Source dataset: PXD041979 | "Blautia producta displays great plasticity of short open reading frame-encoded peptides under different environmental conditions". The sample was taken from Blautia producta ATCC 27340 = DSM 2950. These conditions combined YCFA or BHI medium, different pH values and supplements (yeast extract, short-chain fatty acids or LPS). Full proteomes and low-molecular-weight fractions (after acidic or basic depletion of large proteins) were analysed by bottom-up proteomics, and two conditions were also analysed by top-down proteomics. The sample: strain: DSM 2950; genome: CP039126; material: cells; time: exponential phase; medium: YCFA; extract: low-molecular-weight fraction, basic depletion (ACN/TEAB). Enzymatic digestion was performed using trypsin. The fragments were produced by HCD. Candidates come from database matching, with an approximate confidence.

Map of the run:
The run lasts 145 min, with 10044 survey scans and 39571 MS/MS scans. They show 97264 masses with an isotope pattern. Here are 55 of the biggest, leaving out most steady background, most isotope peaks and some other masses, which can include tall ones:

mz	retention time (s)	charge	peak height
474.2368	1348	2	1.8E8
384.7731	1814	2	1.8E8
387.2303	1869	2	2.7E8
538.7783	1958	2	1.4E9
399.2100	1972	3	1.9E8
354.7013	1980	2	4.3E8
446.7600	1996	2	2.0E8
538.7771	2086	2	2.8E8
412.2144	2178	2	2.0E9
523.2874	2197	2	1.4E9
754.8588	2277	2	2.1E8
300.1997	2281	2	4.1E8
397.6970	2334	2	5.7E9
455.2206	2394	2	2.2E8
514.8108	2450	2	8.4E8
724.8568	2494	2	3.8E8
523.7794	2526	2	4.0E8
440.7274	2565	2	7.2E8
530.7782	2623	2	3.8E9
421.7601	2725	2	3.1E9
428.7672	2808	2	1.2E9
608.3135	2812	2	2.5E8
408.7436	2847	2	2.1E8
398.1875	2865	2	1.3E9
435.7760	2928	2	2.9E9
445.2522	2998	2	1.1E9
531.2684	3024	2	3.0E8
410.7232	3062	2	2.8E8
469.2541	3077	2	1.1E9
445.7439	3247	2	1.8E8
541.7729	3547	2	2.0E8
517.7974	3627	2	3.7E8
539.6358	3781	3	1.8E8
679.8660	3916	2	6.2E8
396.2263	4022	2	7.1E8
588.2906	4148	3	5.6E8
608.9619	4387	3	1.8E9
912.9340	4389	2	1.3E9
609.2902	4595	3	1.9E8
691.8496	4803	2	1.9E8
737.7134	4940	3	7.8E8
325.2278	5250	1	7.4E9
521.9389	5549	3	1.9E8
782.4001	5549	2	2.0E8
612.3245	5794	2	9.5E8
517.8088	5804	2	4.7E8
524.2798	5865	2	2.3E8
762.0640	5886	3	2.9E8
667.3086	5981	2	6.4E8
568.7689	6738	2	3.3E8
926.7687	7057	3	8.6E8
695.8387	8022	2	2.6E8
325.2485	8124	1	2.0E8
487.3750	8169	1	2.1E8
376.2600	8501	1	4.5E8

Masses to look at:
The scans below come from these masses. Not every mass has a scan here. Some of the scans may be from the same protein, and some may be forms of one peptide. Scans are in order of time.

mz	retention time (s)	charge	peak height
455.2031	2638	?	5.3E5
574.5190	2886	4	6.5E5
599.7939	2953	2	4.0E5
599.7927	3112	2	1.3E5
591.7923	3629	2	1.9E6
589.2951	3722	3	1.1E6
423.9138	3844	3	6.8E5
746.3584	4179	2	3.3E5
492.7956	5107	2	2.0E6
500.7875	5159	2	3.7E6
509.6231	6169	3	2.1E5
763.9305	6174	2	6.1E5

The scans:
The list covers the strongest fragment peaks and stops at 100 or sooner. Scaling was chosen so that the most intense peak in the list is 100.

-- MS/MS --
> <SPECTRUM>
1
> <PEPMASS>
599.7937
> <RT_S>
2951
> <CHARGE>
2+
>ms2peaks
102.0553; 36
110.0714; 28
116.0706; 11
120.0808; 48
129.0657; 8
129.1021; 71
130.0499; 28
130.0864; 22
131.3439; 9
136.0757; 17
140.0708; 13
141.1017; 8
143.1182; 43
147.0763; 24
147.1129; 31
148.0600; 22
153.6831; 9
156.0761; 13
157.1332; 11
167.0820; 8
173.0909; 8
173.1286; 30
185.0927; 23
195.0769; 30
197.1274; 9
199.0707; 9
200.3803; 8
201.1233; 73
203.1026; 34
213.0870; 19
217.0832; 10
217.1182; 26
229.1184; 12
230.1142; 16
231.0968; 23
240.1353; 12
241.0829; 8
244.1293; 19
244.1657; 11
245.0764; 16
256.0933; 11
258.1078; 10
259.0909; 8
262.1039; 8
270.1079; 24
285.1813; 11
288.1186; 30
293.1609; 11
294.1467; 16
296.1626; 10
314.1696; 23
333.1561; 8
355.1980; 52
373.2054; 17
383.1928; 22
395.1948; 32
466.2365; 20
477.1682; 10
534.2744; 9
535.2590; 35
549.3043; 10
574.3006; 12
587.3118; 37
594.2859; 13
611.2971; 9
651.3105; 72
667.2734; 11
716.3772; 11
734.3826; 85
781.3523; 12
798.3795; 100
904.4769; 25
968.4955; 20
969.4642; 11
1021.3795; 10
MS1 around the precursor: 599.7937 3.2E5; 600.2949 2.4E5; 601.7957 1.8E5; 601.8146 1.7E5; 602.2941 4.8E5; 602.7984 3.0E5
Candidate peptides:
- ETGIFGQATM[Oxidation]K, 99%
Interpreted peaks:
a1+	102.0553
Imm-F	120.0808
y1-H2O+	129.1021
y1-NH3+	130.0864
y1+	147.1129
a2+	203.1026
b2-H2O+	213.0870
b2+	231.0968
b3-H2O+	270.1079
b3+	288.1186
y2+	294.1467
internal FGQ	333.1561
b4-H2O+	383.1928
y3+	395.1948
y4+	466.2365
y6-CH4SO+	587.3118
y5+	594.2859
y6+	651.3105
y7-CH4SO+	734.3826
y7-NH3+	781.3523
y7+	798.3795
y9+	968.4955

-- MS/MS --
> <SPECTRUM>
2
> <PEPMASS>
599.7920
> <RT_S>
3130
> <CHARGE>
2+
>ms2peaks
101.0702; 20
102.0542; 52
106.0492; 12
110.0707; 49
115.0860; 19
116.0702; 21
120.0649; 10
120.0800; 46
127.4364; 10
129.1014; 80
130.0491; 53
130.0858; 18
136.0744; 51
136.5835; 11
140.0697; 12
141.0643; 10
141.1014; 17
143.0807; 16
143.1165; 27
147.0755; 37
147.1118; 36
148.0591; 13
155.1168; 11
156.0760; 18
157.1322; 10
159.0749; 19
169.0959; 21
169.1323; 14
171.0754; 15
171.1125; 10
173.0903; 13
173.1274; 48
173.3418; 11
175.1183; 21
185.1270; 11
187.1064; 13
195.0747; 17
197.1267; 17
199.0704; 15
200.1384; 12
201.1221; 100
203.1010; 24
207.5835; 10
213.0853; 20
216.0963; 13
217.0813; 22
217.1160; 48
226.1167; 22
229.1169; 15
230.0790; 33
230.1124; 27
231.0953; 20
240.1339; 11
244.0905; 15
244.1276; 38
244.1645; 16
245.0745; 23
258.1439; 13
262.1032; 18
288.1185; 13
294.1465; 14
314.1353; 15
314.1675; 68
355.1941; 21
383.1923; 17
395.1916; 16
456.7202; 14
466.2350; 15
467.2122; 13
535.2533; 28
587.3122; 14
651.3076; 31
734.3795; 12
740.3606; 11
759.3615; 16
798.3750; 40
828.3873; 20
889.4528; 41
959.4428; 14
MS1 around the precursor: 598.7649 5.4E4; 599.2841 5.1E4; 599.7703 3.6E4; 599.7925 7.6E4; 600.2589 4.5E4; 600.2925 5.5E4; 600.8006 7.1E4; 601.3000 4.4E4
Same precursor as scan 1, but 3 min later. Shared peaks include scan 1's b2+, b3+, y1+, y2+, y3+, y4+, y6+ and y7+.
Candidate peptides:
- ETGIFGQATM[Oxidation]K, 99%
Interpreted peaks:
Imm-Q	101.0702
a1+	102.0542
Imm-F	120.0800
y1-H2O+	129.1014
y1-NH3+	130.0858
y1+	147.1118
a2+	203.1010
b2-H2O+	213.0853
b2+	231.0953
b3+	288.1185
y2+	294.1465
b4-H2O+	383.1923
y3+	395.1916
y4+	466.2350
y6-CH4SO+	587.3122
y6+	651.3076
y7-CH4SO+	734.3795
y7+	798.3750

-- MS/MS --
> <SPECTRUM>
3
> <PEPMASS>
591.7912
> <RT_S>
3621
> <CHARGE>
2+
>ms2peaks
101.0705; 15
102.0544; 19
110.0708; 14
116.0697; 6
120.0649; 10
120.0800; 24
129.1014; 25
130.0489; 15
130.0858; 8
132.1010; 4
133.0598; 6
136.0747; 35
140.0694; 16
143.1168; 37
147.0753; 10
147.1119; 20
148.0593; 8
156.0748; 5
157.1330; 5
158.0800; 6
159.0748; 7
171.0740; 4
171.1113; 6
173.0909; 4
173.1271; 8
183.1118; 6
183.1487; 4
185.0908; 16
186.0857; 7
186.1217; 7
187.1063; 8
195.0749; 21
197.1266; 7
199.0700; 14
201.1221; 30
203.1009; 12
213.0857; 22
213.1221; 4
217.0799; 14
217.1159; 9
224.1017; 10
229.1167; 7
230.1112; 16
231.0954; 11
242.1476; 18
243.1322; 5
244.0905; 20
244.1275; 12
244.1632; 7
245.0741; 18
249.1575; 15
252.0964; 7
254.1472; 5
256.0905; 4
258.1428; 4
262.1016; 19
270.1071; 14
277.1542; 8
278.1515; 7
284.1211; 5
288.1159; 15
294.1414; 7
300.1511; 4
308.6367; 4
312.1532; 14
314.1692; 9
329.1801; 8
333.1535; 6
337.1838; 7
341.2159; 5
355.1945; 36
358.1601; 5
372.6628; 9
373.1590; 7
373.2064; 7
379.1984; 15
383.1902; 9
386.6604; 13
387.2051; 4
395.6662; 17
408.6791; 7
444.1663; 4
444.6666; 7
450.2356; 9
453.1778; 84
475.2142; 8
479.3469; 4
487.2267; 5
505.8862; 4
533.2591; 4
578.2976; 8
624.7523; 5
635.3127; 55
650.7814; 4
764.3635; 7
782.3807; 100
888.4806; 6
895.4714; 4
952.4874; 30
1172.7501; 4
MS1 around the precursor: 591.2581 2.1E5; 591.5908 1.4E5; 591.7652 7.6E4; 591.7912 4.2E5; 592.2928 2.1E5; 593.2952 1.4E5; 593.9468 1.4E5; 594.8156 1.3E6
Against scan 2, this peptide measures about 16.00 Da lighter. Recurring here: that scan's b2+, b3+ and y1+. Shifted by that mass: that scan's y2+ to 278.1515, y3+ to 379.1984, y4+ to 450.2356, y6+ to 635.3127, y7+ to 782.3807.
Candidate peptides:
- ETGIFGQATMK, 90%
Interpreted peaks:
Imm-Q	101.0705
a1+	102.0544
Imm-F	120.0800
y1-H2O+	129.1014
y1-NH3+	130.0858
y1+	147.1119
a2+	203.1009
b2-H2O+	213.0857
b2+	231.0954
b3-H2O+	270.1071
y2+	278.1515
b3+	288.1159
internal FGQ	333.1535
y3+	379.1984
b4-H2O+	383.1902
y4+	450.2356
y5+	578.2976
y6+	635.3127
y7-H2O+	764.3635
y7+	782.3807
y8+	895.4714
y9+	952.4874

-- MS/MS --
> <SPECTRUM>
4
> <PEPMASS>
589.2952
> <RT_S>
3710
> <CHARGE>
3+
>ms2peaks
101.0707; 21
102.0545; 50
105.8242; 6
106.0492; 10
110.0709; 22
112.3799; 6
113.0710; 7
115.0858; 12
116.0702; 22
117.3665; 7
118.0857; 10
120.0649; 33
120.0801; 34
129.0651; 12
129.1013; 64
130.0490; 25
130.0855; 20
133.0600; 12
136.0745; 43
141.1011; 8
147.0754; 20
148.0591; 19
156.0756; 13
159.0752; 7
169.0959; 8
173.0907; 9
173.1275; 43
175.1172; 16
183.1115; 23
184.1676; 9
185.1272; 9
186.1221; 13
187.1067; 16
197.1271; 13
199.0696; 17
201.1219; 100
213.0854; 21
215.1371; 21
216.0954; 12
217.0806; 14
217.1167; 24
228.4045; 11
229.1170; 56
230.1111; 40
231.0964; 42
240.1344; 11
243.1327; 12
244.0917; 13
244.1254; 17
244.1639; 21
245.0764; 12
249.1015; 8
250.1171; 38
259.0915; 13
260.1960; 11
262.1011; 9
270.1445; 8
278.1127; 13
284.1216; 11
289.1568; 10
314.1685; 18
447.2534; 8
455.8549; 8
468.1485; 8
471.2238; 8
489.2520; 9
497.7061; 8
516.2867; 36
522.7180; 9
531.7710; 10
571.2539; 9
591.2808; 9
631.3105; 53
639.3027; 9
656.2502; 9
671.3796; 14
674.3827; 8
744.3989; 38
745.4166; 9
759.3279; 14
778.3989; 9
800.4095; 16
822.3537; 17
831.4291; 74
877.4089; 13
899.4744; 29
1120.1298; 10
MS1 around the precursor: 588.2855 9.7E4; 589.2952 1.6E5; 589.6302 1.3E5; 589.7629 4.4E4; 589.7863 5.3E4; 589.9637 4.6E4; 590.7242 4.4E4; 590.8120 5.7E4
Candidate peptides:
- FKENDTSISLDNLNR, 95%
Interpreted peaks:
Imm-E	102.0545
Imm-F	120.0801
y1+	175.1172
y2+	289.1568
y4+	516.2867
y5+	631.3105
y6+	744.3989
b7+	822.3537
y7+	831.4291

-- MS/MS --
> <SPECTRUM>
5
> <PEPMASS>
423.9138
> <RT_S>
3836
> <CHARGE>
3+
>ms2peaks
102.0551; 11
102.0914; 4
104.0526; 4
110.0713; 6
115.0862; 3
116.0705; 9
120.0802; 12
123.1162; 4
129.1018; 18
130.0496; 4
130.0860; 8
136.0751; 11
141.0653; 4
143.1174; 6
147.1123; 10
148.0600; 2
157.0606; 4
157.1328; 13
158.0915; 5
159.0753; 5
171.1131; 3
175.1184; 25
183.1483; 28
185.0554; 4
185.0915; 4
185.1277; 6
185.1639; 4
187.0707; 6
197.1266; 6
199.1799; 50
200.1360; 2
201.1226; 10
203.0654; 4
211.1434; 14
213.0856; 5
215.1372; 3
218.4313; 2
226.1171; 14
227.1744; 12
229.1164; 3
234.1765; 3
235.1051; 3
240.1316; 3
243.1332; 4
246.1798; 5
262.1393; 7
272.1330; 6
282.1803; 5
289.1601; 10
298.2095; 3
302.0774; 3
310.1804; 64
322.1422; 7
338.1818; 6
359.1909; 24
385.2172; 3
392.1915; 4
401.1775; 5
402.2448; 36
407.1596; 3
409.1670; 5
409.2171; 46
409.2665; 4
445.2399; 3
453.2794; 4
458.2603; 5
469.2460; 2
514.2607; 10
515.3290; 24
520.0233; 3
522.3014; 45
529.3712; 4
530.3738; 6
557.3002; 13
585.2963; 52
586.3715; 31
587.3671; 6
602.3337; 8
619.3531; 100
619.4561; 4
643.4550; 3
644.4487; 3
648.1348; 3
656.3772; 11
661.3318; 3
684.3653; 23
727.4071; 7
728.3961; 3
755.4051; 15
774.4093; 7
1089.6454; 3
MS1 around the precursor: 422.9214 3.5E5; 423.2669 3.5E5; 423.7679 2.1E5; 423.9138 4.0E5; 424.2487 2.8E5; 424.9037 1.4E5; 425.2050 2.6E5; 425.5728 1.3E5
Candidate peptides:
- ERDLAVAILNR, 99%
Interpreted peaks:
a1+	102.0551
y1-NH3+	158.0915
y1+	175.1184
y2-NH3+	272.1330
y2+	289.1601
internal AIL	298.2095
y3-NH3+	385.2172
b3+	401.1775
y3+	402.2448
b4+	514.2607
y4+	515.3290
a5+	557.3002
b5+	585.2963
y5+	586.3715
b6+	684.3653
a7+	727.4071
b7+	755.4051

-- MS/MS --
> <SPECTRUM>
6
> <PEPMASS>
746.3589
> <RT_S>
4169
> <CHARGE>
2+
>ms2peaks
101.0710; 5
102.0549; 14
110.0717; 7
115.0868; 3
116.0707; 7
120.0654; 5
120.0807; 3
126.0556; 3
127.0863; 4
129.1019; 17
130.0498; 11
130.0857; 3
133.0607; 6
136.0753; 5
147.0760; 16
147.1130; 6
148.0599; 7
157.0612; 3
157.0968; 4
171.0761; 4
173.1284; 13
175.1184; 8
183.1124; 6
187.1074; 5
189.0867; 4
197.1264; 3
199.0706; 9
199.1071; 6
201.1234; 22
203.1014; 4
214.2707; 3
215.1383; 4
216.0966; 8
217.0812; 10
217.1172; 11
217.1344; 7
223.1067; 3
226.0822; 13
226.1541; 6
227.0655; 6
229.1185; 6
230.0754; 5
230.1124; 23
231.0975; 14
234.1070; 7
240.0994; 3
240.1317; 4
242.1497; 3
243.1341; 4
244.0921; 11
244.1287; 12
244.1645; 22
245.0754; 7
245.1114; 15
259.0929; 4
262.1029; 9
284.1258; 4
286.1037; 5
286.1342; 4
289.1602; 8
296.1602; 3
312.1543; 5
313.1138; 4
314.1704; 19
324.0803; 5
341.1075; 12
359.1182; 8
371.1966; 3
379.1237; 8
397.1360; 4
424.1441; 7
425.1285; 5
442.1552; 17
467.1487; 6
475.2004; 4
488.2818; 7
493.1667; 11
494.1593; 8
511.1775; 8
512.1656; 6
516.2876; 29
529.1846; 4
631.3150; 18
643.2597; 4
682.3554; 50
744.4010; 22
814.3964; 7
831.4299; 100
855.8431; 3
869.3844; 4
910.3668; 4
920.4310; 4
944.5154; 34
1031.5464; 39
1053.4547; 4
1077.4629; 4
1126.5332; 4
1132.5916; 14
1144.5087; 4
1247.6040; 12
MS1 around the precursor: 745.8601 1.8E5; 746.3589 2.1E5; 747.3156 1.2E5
Candidate peptides:
- ENDTSISLDNLNR picked at isotope +1, 99%
Interpreted peaks:
a1+	102.0549
y1+	175.1184
a2+	216.0966
b2-H2O+	226.0822
b2-NH3+	227.0655
b2+	244.0921
y2+	289.1602
b3-H2O+	341.1075
b3+	359.1182
b4-H2O+	442.1552
y4+	516.2876
b5-H2O+	529.1846
y5+	631.3150
b6-NH3+	643.2597
y6+	744.4010
y7-NH3+	814.3964
y7+	831.4299
y8+	944.5154
y9+	1031.5464
y10+	1132.5916

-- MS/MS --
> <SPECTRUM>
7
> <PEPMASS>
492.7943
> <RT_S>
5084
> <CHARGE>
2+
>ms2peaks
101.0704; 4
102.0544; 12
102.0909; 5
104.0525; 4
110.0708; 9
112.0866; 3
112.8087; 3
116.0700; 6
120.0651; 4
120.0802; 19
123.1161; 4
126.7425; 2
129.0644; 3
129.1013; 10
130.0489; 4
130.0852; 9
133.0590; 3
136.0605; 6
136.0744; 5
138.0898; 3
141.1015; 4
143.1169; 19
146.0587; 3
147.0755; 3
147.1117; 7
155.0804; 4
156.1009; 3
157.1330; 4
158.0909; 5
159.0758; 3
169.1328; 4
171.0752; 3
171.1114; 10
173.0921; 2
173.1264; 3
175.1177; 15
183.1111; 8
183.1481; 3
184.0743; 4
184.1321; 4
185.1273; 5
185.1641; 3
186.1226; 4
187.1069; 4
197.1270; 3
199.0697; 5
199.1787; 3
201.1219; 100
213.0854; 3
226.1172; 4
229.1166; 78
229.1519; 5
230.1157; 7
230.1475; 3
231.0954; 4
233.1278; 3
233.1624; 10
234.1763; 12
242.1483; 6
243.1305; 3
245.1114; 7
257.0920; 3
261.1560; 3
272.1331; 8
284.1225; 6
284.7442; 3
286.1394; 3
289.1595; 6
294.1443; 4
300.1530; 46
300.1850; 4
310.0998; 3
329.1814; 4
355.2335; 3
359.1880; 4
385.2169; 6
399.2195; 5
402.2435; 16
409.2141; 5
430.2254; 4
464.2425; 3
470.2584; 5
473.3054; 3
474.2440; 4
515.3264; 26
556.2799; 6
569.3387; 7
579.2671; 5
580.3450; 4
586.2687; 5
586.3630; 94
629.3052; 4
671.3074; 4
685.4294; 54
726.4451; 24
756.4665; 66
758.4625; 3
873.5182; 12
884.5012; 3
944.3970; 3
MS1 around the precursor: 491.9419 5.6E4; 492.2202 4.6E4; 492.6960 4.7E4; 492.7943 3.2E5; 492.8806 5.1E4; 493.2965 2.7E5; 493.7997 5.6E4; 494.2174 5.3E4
Against scan 5, this peptide measures about 285.15 Da lighter. Shared peaks include scan 5's y1+, y2+, y3+, y4+ and y5+. Shifted by that mass: scan 5's b4+ to 229.1166 (b2+ here), b5+ to 300.1530 (b3+ here), b6+ to 399.2195 (b4+ here), b7+ to 470.2584 (b5+ here).
Candidate peptides:
- DLAVAILNR, 99%
Interpreted peaks:
Imm-R-NH3	112.0866
internal AV-CO	143.1169
internal LA-CO	157.1330
y1-NH3+	158.0909
internal AV	171.1114
y1+	175.1177
internal LA	185.1273
a2+	201.1219
b2+	229.1166
internal AVA	242.1483
y2-NH3+	272.1331
y2+	289.1595
b3+	300.1530
internal LAVA	355.2335
y3-NH3+	385.2169
b4+	399.2195
y3+	402.2435
b5+	470.2584
y4+	515.3264
y5-NH3+	569.3387
y5+	586.3630
y6+	685.4294
y7+	756.4665

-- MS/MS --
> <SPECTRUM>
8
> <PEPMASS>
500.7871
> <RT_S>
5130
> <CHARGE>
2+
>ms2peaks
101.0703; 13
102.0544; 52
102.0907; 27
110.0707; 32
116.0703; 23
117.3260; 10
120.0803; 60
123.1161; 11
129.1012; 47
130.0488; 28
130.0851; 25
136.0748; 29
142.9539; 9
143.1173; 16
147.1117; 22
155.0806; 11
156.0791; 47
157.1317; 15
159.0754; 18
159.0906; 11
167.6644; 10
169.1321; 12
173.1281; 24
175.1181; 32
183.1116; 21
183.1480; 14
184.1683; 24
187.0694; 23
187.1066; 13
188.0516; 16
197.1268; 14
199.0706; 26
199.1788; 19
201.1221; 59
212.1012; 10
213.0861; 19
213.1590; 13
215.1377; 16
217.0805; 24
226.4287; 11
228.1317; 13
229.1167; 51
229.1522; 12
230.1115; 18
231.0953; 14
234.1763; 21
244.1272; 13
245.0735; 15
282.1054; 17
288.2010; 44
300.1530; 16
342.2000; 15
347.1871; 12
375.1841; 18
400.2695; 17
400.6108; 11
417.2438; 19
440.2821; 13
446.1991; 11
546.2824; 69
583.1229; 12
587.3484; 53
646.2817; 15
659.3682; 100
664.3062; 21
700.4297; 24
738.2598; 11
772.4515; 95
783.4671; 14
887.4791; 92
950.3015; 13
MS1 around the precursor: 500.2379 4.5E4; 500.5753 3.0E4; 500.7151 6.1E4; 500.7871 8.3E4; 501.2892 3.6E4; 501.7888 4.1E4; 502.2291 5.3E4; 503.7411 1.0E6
Candidate peptides:
- IDIIEELR, 99%
Interpreted peaks:
Imm-E	102.0544
y1+	175.1181
a2+	201.1221
b2+	229.1167
y2+	288.2010
b3+	342.2000
y3+	417.2438
y4+	546.2824
y5+	659.3682
y6+	772.4515
y7+	887.4791

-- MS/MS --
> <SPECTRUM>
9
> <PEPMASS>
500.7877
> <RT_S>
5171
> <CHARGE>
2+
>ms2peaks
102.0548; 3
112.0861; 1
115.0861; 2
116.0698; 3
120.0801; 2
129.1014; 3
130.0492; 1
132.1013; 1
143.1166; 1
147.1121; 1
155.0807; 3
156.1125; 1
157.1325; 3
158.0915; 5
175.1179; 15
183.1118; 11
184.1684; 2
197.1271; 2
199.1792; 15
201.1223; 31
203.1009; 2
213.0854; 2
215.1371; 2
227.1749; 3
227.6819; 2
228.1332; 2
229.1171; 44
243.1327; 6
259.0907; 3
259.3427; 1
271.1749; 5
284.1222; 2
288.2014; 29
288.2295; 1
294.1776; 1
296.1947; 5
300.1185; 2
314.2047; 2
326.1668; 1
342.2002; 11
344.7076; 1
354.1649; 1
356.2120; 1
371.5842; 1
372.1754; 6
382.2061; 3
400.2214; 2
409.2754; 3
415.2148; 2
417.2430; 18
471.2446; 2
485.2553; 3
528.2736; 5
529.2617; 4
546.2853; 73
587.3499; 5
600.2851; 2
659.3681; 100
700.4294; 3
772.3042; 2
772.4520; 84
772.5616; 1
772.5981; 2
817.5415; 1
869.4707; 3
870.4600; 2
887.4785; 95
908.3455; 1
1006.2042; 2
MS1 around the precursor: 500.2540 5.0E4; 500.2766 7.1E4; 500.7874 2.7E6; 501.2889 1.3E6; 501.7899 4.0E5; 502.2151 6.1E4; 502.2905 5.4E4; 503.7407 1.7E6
Same precursor as scan 8. Recurring here: scan 8's b3+, y1+, y2+, y3+, y4+, y5+, y6+ and y7+.
Candidate peptides:
- IDIIEELR, 99%
Interpreted peaks:
Imm-E	102.0548
Imm-R-NH3	112.0861
y1-NH3+	158.0915
y1+	175.1179
internal II-CO	199.1792
a2+	201.1223
internal IE-CO	215.1371
internal II	227.1749
b2+	229.1171
internal IE	243.1327
internal EE	259.0907
y2-NH3+	271.1749
y2+	288.2014
a3+	314.2047
b3+	342.2002
internal IEE-H2O	354.1649
internal IEE	372.1754
y3-NH3+	400.2214
y3+	417.2430
internal DIIE	471.2446
internal IIEE	485.2553
y4-H2O+	528.2736
y4-NH3+	529.2617
y4+	546.2853
y5+	659.3681
y6+	772.4520
y7-H2O+	869.4707
y7-NH3+	870.4600
y7+	887.4785

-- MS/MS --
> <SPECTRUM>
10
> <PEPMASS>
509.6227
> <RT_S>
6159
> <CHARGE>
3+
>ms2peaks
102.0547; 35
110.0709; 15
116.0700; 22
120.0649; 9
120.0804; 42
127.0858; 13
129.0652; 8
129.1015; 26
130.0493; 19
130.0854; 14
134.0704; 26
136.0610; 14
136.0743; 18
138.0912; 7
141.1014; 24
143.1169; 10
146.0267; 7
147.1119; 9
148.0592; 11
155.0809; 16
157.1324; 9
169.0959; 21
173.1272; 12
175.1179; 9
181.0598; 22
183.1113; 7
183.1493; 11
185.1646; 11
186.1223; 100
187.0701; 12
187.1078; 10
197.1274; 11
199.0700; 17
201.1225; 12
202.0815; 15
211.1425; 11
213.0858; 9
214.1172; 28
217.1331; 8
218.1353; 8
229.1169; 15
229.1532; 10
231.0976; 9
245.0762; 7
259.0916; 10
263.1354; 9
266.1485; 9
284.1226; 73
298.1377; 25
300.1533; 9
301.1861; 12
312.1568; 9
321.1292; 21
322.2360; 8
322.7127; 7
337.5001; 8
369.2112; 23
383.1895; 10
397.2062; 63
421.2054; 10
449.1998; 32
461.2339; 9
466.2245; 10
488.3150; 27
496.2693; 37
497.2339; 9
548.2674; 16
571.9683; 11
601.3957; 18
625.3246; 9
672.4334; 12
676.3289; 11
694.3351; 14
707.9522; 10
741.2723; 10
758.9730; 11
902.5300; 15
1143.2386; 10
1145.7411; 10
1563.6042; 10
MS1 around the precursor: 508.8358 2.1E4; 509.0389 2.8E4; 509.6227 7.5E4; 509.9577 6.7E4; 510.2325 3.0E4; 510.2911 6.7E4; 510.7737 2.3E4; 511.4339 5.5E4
Candidate peptides:
- SNVNPLTEAITVLR, 90%
Interpreted peaks:
Imm-E	102.0547
y1+	175.1179
b2+	202.0815
b3-NH3+	284.1226
y4+	488.3150
y5+	601.3957
b6+	625.3246
y6+	672.4334
y8+	902.5300

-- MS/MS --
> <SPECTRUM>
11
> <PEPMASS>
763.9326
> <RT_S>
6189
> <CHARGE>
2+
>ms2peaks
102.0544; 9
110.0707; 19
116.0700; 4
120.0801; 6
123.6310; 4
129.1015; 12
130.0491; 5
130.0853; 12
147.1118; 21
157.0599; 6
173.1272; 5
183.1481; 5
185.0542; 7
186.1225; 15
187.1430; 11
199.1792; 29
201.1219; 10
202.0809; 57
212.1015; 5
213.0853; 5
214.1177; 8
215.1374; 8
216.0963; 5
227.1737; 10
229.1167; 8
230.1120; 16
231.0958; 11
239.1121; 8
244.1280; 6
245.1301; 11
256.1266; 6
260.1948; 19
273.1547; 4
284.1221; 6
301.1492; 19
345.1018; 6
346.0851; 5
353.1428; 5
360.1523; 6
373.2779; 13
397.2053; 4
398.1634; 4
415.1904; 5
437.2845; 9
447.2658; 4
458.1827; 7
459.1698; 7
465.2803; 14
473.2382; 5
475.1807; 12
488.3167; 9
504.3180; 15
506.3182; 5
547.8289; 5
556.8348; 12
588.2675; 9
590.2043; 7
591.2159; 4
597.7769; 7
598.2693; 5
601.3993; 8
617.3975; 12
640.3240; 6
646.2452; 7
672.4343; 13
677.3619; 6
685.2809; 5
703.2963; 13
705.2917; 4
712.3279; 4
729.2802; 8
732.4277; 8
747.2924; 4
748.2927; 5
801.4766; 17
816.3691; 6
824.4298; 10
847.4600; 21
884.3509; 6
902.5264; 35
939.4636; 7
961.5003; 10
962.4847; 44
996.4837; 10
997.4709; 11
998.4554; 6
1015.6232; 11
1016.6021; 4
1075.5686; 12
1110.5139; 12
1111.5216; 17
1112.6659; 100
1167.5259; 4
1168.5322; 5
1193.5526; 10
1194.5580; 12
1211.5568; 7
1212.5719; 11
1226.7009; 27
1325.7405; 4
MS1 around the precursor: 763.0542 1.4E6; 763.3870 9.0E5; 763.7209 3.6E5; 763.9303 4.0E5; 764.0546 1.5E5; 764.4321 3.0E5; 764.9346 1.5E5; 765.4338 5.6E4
The same neutral mass as scan 10, at another charge and at about the same time. Shared peaks include that scan's b2+, y4+, y5+, y6+ and y8+.
Candidate peptides:
- SNVNPLTEAITVLR, 99%
Interpreted peaks:
Imm-E	102.0544
b2-NH3+	185.0542
b2+	202.0809
a3+	273.1547
b3-NH3+	284.1221
b3+	301.1492
b4-NH3+	398.1634
b4+	415.1904
y4+	488.3167
y10-H2O++	547.8289
y10++	556.8348
y5+	601.3993
y6+	672.4343
y7+	801.4766
y8+	902.5264
y10+	1112.6659
y11+	1226.7009

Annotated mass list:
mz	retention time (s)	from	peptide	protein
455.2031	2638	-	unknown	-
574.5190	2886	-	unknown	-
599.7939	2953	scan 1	ETGIFGQATM[Oxidation]K	Helix-turn-helix domain-containing protein (A0ABX6JFB6)
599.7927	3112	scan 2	ETGIFGQATM[Oxidation]K	Helix-turn-helix domain-containing protein (A0ABX6JFB6)
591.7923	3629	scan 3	ETGIFGQATMK	Helix-turn-helix domain-containing protein (A0ABX6JFB6)
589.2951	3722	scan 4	FKENDTSISLDNLNR	Helix-turn-helix domain-containing protein (A0ABX6JFB6)
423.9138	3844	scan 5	ERDLAVAILNR	Fumarate hydratase (A0ABX6JAN3)
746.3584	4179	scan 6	ENDTSISLDNLNR picked at isotope +1	Helix-turn-helix domain-containing protein (A0ABX6JFB6)
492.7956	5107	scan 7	DLAVAILNR	Fumarate hydratase (A0ABX6JAN3)
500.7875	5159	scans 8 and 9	IDIIEELR	Helix-turn-helix domain-containing protein (A0ABX6JFB6)
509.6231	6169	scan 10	SNVNPLTEAITVLR	Fumarate hydratase (A0ABX6JAN3)
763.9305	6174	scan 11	SNVNPLTEAITVLR	Fumarate hydratase (A0ABX6JAN3)

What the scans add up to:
- Scans 1, 2, 3, 4, 6, 8 and 9: 4 peptides of Helix-turn-helix domain-containing protein (GXM18_09095, A0ABX6JFB6). These scans cover residues 6-13, 24-34 and 36-50 of its 81 residues.
- Scans 5, 7, 10 and 11: 3 peptides of Fumarate hydratase (GXM18_17810, A0ABX6JAN3). These scans cover residues 2-15 and 45-55 of its 66 residues.